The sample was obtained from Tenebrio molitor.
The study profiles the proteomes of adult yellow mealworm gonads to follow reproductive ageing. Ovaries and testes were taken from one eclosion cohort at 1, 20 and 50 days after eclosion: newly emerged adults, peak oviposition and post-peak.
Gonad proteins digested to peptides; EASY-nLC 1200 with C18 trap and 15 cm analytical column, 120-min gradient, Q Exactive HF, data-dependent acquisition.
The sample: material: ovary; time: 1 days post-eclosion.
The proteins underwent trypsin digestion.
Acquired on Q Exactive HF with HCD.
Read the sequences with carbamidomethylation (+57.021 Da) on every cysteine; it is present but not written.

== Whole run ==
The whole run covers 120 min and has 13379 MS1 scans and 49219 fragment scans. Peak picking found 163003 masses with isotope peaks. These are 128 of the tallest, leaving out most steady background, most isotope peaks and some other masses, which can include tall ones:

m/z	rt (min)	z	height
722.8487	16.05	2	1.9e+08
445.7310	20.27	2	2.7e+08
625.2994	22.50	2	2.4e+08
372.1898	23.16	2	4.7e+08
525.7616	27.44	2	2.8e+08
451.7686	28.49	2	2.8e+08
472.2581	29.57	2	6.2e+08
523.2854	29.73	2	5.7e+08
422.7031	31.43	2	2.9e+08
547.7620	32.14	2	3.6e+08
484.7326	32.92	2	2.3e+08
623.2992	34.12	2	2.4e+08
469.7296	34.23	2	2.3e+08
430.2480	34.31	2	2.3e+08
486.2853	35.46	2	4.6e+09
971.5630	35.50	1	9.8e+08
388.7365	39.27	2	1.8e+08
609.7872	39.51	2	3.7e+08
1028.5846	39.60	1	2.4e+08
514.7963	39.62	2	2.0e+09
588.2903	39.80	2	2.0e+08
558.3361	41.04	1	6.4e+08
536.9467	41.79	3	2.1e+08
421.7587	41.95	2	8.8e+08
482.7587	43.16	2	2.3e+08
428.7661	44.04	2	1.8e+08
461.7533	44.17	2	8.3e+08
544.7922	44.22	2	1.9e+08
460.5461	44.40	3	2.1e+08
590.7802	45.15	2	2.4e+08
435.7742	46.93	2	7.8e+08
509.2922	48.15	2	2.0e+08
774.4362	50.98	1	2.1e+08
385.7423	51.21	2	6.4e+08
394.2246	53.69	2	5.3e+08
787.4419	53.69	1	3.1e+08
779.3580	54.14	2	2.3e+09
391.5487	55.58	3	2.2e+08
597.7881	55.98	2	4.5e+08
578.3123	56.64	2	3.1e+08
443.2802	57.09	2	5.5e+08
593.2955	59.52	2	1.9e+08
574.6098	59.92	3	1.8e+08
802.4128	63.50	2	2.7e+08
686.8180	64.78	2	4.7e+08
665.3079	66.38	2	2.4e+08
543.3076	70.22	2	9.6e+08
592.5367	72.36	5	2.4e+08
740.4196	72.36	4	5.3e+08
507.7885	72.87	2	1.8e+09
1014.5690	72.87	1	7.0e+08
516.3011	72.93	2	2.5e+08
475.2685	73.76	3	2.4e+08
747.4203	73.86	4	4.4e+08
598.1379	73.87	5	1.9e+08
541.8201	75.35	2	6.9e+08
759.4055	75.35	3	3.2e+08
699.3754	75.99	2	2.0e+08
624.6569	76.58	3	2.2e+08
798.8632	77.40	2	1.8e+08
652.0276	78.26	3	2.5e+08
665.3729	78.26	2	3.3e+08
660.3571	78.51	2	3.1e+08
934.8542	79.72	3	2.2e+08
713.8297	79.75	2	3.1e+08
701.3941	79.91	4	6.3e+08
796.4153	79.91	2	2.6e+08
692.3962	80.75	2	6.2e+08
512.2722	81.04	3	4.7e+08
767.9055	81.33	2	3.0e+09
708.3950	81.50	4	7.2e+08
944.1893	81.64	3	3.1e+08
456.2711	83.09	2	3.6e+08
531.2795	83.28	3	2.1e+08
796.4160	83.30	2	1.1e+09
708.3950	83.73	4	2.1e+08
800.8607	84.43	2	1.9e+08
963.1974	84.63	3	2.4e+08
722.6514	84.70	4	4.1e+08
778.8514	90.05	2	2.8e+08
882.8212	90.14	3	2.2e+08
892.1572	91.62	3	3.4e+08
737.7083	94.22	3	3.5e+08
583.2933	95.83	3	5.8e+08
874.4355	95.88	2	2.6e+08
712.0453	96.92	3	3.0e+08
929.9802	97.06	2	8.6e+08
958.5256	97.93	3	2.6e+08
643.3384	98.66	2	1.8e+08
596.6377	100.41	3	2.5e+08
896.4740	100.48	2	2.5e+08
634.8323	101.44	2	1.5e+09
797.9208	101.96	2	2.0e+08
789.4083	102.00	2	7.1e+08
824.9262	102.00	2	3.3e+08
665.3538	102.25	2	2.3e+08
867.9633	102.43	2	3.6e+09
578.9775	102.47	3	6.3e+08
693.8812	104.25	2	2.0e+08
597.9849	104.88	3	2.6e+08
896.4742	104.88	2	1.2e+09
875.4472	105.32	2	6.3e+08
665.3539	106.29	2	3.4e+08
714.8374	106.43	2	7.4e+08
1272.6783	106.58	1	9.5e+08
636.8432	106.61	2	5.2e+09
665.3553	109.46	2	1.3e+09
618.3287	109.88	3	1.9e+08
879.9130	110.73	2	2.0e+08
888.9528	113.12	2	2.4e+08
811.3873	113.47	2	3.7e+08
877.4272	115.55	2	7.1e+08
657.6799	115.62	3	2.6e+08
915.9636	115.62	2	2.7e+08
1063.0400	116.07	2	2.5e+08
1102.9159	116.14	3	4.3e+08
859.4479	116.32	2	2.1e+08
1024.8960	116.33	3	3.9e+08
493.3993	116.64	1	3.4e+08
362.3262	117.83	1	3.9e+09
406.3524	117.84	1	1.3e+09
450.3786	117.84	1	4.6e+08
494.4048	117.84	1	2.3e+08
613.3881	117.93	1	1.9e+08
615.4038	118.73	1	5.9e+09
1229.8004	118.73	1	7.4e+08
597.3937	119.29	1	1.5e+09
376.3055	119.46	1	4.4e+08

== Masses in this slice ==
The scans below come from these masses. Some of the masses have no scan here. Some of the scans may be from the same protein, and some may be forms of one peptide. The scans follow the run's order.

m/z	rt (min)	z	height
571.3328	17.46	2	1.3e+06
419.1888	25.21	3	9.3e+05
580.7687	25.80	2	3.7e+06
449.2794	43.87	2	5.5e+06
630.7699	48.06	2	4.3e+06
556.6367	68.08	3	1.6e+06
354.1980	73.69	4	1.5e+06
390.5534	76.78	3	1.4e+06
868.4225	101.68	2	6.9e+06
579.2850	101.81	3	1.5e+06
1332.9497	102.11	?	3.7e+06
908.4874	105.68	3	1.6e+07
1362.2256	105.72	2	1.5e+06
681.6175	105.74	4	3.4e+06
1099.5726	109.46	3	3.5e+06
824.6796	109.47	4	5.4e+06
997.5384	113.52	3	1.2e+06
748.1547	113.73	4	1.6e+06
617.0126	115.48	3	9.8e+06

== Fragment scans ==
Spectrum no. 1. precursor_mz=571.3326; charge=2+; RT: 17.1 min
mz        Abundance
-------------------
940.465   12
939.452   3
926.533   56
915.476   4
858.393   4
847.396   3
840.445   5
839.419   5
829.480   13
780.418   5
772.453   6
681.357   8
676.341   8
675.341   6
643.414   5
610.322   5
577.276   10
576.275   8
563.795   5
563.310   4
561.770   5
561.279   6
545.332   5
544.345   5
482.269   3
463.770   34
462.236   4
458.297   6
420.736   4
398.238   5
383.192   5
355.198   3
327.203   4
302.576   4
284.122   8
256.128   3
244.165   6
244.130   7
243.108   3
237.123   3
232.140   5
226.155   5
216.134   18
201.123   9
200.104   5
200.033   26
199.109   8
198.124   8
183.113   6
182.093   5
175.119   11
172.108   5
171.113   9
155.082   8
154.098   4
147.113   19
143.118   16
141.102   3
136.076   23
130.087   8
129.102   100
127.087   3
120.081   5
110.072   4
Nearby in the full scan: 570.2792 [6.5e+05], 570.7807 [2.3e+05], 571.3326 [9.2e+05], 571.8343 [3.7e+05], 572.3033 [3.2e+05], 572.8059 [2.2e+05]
Call: SKPGEVVQAVK (99%)
Fragment ions:
y1-H2O: 129.102
y1-NH3: 130.087
y1: 147.113
b2-H2O: 198.124
b2-NH3: 199.109
b2: 216.134
internal PGE: 284.122
internal VVQ: 327.203
internal PGEV: 383.192
internal VVQA: 398.238
y9 2+: 463.770
y5: 544.345
internal PGEVVQ: 610.322
y6: 643.414
y7: 772.453
y8: 829.480
y9: 926.533

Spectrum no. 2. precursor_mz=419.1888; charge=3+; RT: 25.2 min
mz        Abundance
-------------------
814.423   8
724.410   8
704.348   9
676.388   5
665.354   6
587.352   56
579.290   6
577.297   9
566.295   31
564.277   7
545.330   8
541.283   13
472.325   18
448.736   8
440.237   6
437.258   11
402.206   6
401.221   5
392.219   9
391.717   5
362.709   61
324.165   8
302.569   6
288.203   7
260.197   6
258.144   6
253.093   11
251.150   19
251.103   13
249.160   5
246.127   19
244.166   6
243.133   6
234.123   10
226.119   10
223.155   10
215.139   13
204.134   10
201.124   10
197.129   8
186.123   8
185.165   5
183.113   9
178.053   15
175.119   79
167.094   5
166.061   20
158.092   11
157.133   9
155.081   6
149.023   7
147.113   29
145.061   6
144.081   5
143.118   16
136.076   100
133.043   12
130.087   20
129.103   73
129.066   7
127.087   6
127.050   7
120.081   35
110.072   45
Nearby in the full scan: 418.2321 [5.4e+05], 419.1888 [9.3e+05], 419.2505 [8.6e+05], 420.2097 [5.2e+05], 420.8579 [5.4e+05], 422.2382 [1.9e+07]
Call: CIDYYTQHR (55%)
Fragment ions:
imm H: 110.072
a1: 133.043
imm Y: 136.076
y1-NH3: 158.092
y1: 175.119
a2: 246.127
y3: 440.237
y4: 541.283
y5: 704.348

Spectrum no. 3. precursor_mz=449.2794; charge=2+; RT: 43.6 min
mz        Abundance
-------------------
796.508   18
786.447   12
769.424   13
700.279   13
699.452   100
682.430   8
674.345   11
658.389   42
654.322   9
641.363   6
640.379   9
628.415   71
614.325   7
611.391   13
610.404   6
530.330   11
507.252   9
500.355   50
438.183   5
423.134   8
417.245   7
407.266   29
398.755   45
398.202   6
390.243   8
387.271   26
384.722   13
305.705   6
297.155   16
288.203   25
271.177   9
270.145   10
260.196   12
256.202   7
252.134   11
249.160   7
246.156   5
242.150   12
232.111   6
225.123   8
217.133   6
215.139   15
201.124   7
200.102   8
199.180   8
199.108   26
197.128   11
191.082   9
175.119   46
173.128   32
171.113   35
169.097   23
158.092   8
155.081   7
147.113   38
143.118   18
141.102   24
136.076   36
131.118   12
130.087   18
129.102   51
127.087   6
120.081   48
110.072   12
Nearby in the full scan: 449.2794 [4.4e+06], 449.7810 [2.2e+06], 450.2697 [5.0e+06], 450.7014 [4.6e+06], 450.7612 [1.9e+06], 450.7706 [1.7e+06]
Call: TPAQIVLR (98%)
Fragment ions:
internal PA-CO: 141.102
y1-NH3: 158.092
internal PA: 169.097
a2: 171.113
y1: 175.119
b2: 199.108
internal AQ: 200.102
a3: 242.150
b3-H2O: 252.134
b3: 270.145
y2-NH3: 271.177
y2: 288.203
internal PAQ: 297.155
y3: 387.271
y7-NH3 2+: 390.243
b4: 398.202
y7 2+: 398.755
y4: 500.355
y5-NH3: 611.391
y5: 628.415
y6-NH3: 682.430
y6: 699.452
y7: 796.508

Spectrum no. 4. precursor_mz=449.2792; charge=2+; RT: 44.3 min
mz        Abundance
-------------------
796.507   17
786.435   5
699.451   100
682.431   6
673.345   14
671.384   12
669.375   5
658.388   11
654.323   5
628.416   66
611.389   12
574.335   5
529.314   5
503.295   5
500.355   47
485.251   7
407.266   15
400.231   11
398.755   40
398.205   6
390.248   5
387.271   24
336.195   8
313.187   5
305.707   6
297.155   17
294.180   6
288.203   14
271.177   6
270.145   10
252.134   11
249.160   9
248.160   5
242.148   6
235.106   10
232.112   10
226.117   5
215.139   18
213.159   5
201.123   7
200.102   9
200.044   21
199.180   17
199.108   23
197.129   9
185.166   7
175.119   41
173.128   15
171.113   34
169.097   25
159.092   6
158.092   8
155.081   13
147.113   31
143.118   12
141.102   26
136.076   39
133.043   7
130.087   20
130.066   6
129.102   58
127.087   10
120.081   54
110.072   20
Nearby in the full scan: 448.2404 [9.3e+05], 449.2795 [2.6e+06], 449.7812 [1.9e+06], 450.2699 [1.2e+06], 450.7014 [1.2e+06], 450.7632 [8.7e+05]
Same precursor as scan 3. Shared peaks include that scan's y1, y2, y3, y4, y5, y6, y7 and y7 2+.
Call: TPAQIVLR (98%)
Fragment ions:
internal PA-CO: 141.102
y1-NH3: 158.092
internal PA: 169.097
a2: 171.113
y1: 175.119
internal IV-CO: 185.166
b2: 199.108
internal AQ: 200.102
internal IV: 213.159
a3: 242.148
b3-H2O: 252.134
b3: 270.145
y2-NH3: 271.177
y2: 288.203
internal PAQ: 297.155
internal AQI: 313.187
y3: 387.271
b4: 398.205
y7 2+: 398.755
y4: 500.355
y5-NH3: 611.389
y5: 628.416
y6-NH3: 682.431
y6: 699.451
y7: 796.507

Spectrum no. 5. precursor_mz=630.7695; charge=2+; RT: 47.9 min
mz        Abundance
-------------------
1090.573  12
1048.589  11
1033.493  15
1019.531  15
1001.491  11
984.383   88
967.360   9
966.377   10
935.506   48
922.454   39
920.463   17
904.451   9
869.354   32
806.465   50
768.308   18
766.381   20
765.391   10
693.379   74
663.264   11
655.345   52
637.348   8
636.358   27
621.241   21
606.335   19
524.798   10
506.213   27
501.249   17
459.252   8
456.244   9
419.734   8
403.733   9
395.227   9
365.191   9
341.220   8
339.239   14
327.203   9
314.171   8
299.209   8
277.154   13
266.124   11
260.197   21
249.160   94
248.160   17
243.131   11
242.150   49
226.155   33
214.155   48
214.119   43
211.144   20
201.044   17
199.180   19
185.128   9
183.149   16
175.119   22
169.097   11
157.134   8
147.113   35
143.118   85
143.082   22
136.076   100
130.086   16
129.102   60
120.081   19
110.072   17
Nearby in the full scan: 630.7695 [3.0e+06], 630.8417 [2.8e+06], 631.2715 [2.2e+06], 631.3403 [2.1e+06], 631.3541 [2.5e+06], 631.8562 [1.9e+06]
Call: YIDTFDCNGR (50%); or YLDTFDCNGR (50%)
I/L variants: identical fragment masses.
Fragment ions (first sequence):
imm F: 120.081
imm Y: 136.076
y1: 175.119
a2: 249.160
b2: 277.154
y4: 506.213
y5: 621.241
y6: 768.308
y7: 869.354
y8-H2O: 966.377
y8-NH3: 967.360
y8: 984.383
Another precursor seems to contribute: AAALELGPHNIR [z=2] - b2 143.082, b3 214.119, b4 327.203, b5 456.244, y5 636.358, y6 693.379, y7 806.465, y8 935.506, y9 1048.589

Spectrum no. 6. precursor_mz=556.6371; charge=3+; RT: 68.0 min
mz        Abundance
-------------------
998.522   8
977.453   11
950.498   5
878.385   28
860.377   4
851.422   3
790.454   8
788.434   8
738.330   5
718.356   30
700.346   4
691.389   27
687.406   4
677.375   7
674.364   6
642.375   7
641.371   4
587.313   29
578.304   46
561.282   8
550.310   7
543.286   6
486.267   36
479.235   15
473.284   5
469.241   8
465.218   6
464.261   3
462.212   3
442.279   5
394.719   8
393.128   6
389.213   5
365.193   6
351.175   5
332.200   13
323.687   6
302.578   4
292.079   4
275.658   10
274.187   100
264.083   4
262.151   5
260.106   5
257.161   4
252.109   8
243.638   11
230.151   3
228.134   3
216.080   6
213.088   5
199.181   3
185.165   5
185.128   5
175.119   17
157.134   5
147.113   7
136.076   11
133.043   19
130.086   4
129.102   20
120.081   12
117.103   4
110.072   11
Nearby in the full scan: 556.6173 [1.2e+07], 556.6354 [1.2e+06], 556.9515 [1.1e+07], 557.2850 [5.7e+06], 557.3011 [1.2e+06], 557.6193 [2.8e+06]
Call: IALADSVPDAKPIDSR (50%)
Fragment ions:
a2: 157.134
y1: 175.119
b2: 185.128
y2: 262.151
y5: 587.313
y9: 998.522
Another precursor seems to contribute: LNHNVIVCMTPDVR [z=3] - b2 228.134, y2 274.187, b3 365.193, y3 389.213, b4 479.235, y4 486.267, b5 578.304, b6 691.389, y6 718.356, b7 790.454, y7 878.385, y8 977.453

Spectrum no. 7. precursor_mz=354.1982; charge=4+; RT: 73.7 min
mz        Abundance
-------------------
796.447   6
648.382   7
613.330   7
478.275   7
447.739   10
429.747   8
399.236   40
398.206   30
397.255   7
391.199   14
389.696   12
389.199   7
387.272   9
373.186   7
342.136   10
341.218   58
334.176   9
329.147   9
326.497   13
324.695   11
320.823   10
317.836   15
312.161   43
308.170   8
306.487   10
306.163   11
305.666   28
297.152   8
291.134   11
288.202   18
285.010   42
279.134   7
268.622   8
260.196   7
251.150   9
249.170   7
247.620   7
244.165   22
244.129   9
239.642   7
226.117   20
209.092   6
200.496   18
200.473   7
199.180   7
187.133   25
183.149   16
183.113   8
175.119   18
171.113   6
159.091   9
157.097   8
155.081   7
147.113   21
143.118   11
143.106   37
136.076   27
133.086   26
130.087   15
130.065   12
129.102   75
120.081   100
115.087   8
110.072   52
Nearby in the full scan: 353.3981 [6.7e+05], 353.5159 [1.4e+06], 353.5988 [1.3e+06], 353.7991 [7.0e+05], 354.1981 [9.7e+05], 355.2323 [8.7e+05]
Call: DKFFNLGIHPPK isolated at M+1 (99%)
Fragment ions:
imm H: 110.072
imm F: 120.081
y1-H2O: 129.102
y1-NH3: 130.087
y1: 147.113
y3 2+: 171.113
b2-H2O: 226.117
y4 2+: 239.642
b2: 244.129
y2: 244.165
internal GIH: 308.170
y6 2+: 324.695
y3: 341.218
b3-H2O: 373.186
b3: 391.199
y8-NH3 2+: 429.747
y4: 478.275
y6: 648.382

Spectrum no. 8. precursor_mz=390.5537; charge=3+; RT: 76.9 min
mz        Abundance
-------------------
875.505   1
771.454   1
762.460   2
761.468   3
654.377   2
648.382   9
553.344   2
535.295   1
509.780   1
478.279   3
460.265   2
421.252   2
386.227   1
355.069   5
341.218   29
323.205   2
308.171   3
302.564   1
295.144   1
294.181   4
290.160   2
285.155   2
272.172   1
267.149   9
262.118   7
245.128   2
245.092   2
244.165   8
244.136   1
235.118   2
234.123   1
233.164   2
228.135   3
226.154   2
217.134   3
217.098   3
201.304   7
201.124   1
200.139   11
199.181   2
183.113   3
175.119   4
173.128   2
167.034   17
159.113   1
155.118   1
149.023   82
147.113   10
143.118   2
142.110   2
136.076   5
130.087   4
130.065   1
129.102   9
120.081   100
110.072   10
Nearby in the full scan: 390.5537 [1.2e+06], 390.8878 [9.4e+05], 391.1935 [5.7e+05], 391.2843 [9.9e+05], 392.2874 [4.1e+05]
Call: FFNLGIHPPK (99%)
Fragment ions:
imm H: 110.072
imm F: 120.081
y1-H2O: 129.102
y1-NH3: 130.087
y1: 147.113
internal NL-CO: 200.139
y2-H2O: 226.154
internal NL: 228.135
internal FN-CO: 234.123
internal HP: 235.118
y2: 244.165
internal FN: 262.118
a2: 267.149
internal NLG: 285.155
b2: 295.144
internal GIH: 308.171
y3-H2O: 323.205
y3: 341.218
y4-H2O: 460.265
y4: 478.279
y6: 648.382
y7: 761.468
y8: 875.505

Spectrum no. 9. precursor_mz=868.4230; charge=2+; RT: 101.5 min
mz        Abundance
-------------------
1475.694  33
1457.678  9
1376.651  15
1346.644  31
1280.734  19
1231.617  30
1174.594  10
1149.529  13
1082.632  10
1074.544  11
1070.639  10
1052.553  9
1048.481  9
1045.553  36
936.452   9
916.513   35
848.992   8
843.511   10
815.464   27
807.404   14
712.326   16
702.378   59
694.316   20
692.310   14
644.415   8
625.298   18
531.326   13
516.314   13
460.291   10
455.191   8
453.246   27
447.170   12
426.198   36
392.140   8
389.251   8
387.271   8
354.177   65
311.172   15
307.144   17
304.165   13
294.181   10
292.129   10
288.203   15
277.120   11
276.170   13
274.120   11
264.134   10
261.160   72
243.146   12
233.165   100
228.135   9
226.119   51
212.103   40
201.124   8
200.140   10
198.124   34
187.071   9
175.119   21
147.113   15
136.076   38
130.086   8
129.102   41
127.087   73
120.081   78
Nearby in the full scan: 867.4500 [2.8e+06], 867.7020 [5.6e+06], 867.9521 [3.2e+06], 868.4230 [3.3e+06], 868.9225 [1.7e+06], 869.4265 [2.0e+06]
Call: LFEDGEETLGEEVLR (99%)
Fragment ions:
imm F: 120.081
y1: 175.119
internal GE: 187.071
a2: 233.165
b2-H2O: 243.146
b2: 261.160
internal FE: 277.120
y2: 288.203
y3: 387.271
y4: 516.314
y6: 702.378
y7: 815.464
y8: 916.513
y9: 1045.553
y10: 1174.594
y11: 1231.617
y12: 1346.644
y13-H2O: 1457.678
y13: 1475.694

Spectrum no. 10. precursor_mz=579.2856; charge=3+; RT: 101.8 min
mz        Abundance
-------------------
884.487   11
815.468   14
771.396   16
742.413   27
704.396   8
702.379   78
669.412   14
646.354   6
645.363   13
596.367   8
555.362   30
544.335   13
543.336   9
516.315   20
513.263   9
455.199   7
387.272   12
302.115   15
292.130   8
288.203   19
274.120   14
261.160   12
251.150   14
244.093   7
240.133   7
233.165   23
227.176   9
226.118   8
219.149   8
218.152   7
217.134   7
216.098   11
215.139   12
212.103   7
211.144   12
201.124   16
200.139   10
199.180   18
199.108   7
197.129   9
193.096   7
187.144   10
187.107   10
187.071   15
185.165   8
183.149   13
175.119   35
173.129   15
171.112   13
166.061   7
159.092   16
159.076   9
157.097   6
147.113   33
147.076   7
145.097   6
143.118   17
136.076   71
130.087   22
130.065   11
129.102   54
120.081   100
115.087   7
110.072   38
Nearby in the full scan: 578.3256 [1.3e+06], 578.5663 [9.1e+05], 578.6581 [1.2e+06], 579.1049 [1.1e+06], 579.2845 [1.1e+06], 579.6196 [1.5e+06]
Same neutral mass as scan 9, at another charge and at about the same time. Shared peaks include that scan's b2, y1, y2, y3, y4, y6 and y7.
Call: LFEDGEETLGEEVLR (99%)
Fragment ions:
imm F: 120.081
y1: 175.119
a2: 233.165
b2: 261.160
y2: 288.203
y3: 387.272
y4: 516.315
y5: 645.363
y6: 702.379
y7: 815.468

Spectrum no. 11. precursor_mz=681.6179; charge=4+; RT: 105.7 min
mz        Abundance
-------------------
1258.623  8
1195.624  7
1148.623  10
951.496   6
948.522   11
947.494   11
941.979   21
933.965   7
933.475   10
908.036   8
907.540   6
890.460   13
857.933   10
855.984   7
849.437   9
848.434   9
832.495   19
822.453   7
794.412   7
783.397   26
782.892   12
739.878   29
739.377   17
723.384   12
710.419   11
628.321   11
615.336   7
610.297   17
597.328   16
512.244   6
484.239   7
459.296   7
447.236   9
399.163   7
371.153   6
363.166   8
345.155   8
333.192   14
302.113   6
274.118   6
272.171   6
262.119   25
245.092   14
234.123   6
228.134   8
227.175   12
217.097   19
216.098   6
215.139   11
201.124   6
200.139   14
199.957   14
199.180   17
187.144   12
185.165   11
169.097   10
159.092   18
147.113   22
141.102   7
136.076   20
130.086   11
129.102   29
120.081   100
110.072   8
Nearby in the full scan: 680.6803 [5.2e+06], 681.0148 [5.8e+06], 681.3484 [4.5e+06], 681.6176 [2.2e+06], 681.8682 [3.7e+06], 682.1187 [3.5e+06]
Call: LLESATIIPATNQIECHPYLAQLK (90%)
Fragment ions:
imm H: 110.072
y1-H2O: 129.102
y1-NH3: 130.086
imm Y: 136.076
y1: 147.113
a2: 199.180
b2: 227.175
y4: 459.296
internal PATNQ: 512.244
b6-H2O: 597.328
b6: 615.336
y16 3+: 628.321
y7: 832.495
y14 2+: 857.933
y16-NH3 2+: 933.475
y16 2+: 941.979
y10: 1258.623

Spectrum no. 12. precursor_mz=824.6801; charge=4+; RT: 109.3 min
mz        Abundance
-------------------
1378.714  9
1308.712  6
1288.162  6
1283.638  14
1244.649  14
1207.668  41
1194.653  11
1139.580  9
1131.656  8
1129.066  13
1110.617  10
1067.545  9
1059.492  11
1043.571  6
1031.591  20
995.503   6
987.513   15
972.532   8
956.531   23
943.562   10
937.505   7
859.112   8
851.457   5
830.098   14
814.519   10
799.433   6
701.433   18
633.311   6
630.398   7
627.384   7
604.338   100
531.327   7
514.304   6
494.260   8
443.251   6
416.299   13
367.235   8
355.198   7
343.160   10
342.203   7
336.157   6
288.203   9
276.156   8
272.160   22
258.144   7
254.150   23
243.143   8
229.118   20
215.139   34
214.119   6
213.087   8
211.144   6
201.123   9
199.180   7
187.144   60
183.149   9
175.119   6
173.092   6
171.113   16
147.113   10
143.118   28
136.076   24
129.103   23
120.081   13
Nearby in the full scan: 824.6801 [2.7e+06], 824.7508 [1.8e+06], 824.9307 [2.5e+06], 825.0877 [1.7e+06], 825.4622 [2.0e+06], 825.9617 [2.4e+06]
Call: GITITAYSPLGSPDRPWAKPDDPLLLEDEK isolated at M+1 (90%)
Fragment ions:
y1-H2O: 129.103
imm Y: 136.076
a2: 143.118
y1: 147.113
b2: 171.113
b3-H2O: 254.150
y2-H2O: 258.144
b3: 272.160
y2: 276.156
internal TAY: 336.157
internal SPLG: 355.198
b4-H2O: 367.235
y5: 633.311
y22 3+: 830.098
y23 3+: 859.112
y8: 956.531
y18 2+: 1067.545
y20 2+: 1139.580
y22 2+: 1244.649
y11: 1283.638
y23 2+: 1288.162

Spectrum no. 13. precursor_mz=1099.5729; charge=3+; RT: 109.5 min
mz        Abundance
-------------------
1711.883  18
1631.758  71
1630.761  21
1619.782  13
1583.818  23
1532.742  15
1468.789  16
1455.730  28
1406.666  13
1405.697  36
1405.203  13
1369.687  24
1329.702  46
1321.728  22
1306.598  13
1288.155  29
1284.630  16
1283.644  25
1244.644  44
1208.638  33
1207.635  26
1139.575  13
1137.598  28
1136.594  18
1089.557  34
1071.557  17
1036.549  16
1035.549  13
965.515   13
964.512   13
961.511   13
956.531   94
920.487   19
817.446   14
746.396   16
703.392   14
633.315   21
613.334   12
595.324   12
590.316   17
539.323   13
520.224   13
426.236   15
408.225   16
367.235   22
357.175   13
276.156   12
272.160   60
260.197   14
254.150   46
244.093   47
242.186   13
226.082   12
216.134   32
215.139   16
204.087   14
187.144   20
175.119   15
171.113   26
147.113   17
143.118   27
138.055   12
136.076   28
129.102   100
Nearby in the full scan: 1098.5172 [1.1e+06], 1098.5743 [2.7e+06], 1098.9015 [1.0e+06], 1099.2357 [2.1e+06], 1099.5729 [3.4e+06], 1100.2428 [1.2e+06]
Call: GITITAYSPLGSPDRPWAKPDDPLLLEDEK isolated at M+2 (99%)
Fragment ions:
y1-H2O: 129.102
imm Y: 136.076
a2: 143.118
y1: 147.113
b2: 171.113
b3-H2O: 254.150
b3: 272.160
y2: 276.156
b4-H2O: 367.235
y4: 520.224
b6-H2O: 539.323
y5: 633.315
y6: 746.396
y8: 956.531
y16 2+: 961.511
y9: 1071.557
y20 2+: 1139.575
y22 2+: 1244.644
y11: 1283.644
y23 2+: 1288.155
y24 2+: 1369.687
y25 2+: 1405.203
y25 2+ 13C: 1405.697
y26 2+: 1455.730

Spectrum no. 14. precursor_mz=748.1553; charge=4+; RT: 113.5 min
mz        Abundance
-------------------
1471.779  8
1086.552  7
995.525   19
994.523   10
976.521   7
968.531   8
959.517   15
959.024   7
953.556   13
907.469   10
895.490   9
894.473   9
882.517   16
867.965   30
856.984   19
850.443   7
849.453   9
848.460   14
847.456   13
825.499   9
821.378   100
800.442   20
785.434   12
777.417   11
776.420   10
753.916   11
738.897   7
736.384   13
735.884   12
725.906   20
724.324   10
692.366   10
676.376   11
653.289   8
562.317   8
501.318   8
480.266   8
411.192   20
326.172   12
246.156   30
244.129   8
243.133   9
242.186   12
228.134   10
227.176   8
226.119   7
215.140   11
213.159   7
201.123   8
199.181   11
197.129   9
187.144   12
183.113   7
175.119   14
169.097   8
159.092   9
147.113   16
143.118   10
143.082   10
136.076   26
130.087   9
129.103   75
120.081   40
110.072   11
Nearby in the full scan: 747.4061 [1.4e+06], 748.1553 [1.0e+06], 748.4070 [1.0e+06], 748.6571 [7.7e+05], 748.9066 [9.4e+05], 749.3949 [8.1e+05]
Call: LKPGDLVGVNKDSYLILETLPAEYDAR (90%)
Fragment ions:
imm Y: 136.076
y1: 175.119
b2: 242.186
y2: 246.156
y7 2+: 411.192
y5: 653.289
y6: 724.324
b15 2+: 800.442
y7: 821.378
b16-NH3 2+: 848.460
b16 2+: 856.984
y26 3+: 959.517

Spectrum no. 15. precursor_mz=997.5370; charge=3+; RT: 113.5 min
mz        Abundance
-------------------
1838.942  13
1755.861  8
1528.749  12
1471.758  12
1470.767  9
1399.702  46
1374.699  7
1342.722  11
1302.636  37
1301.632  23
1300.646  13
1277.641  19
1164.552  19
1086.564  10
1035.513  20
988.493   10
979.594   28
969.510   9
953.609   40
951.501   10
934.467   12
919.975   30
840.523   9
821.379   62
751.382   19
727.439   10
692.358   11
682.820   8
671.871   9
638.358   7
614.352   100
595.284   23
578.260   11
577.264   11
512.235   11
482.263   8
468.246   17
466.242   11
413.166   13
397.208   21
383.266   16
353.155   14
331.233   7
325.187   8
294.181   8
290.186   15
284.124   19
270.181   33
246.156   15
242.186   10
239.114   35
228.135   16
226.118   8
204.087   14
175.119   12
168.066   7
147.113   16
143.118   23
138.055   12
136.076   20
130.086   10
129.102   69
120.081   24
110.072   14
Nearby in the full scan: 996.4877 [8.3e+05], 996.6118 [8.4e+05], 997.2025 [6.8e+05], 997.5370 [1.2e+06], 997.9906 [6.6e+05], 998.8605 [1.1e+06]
Call: LKPGDLVGVNKDSYLILETLPAEYDAR isolated at M+1 (90%)
Fragment ions:
imm Y: 136.076
y1: 175.119
b2: 242.186
y2: 246.156
internal LVG: 270.181
internal PGDLV: 482.263
y7: 821.379
y8: 934.467
y9: 1035.513
y10: 1164.552
y11: 1277.641
y25 2+: 1374.699

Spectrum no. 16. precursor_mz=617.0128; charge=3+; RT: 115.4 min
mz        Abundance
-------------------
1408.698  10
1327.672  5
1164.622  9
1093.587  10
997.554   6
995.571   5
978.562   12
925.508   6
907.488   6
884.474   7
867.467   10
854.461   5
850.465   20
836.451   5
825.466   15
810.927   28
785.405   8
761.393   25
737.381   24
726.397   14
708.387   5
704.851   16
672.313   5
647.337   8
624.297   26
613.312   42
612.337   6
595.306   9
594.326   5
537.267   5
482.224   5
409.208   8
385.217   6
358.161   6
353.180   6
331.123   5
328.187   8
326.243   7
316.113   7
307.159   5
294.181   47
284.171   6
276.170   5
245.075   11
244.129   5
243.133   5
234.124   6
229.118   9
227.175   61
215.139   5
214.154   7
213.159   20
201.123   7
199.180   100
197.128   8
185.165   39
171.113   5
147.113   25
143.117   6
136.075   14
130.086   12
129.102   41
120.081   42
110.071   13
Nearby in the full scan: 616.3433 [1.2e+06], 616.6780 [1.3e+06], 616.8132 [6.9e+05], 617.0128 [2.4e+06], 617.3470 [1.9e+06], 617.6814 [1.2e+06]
Call: QIQELIEAVVLPMTHK (99%)
Fragment ions:
imm H: 110.071
y1-H2O: 129.102
y1-NH3: 130.086
y1: 147.113
a2: 214.154
y2: 284.171
y5 2+: 307.159
b3-NH3: 353.180
y3: 385.217
b4-NH3: 482.224
b5-H2O: 594.326
b5-NH3: 595.306
b5: 612.337
y5: 613.312
b6-NH3: 708.387
y6: 726.397
y7: 825.466
b7-H2O: 836.451
b7: 854.461
b8-H2O: 907.488
b8: 925.508
y9: 995.571

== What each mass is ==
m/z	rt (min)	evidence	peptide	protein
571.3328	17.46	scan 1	SKPGEVVQAVK	NADP-dependent oxidoreductase domain-containing protein (A0A8J6L751)
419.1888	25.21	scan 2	CIDYYTQHR (uncertain)	CTCK domain-containing protein (A0A8J6H5S7), if the peptide is right
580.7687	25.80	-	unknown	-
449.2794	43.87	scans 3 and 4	TPAQIVLR	NADP-dependent oxidoreductase domain-containing protein (A0A8J6L751)
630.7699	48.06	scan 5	YIDTFDCNGR (I or L uncertain)	NADP-dependent oxidoreductase domain-containing protein (A0A8J6L751)
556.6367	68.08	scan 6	IALADSVPDAKPIDSR (only a guess)	CTCK domain-containing protein (A0A8J6H5S7), if the peptide is right
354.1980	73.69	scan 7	DKFFNLGIHPPK isolated at M+1	F-box only protein 11 (A0A8J6H8J4)
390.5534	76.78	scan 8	FFNLGIHPPK	F-box only protein 11 (A0A8J6H8J4)
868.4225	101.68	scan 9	LFEDGEETLGEEVLR	F-box only protein 11 (A0A8J6H8J4)
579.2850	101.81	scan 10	LFEDGEETLGEEVLR	F-box only protein 11 (A0A8J6H8J4)
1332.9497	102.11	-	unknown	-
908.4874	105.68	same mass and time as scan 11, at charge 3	LLESATIIPATNQIECHPYLAQLK	NADP-dependent oxidoreductase domain-containing protein (A0A8J6L751)
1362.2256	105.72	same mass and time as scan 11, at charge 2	LLESATIIPATNQIECHPYLAQLK	NADP-dependent oxidoreductase domain-containing protein (A0A8J6L751)
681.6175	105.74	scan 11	LLESATIIPATNQIECHPYLAQLK	NADP-dependent oxidoreductase domain-containing protein (A0A8J6L751)
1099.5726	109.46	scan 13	GITITAYSPLGSPDRPWAKPDDPLLLEDEK isolated at M+2	NADP-dependent oxidoreductase domain-containing protein (A0A8J6L751)
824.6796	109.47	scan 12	GITITAYSPLGSPDRPWAKPDDPLLLEDEK isolated at M+1	NADP-dependent oxidoreductase domain-containing protein (A0A8J6L751)
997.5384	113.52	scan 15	LKPGDLVGVNKDSYLILETLPAEYDAR isolated at M+1	F-box only protein 11 (A0A8J6H8J4)
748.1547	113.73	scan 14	LKPGDLVGVNKDSYLILETLPAEYDAR	F-box only protein 11 (A0A8J6H8J4)
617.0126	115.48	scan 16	QIQELIEAVVLPMTHK	F-box only protein 11 (A0A8J6H8J4)

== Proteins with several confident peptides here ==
- Scans 1, 3, 4, 5, 11, 12 and 13: 5 peptides of NADP-dependent oxidoreductase domain-containing protein (GEV33_014433, A0A8J6L751). These scans cover residues 469-492, 501-530, 855-862, 897-907 and 1160-1169 of its 1175 residues.
- Scans 7, 8, 9, 10, 14, 15 and 16: 5 peptides of F-box only protein 11 (GEV33_013555, A0A8J6H8J4). These scans cover residues 8-22, 132-158 and 181-208 of its 2072 residues.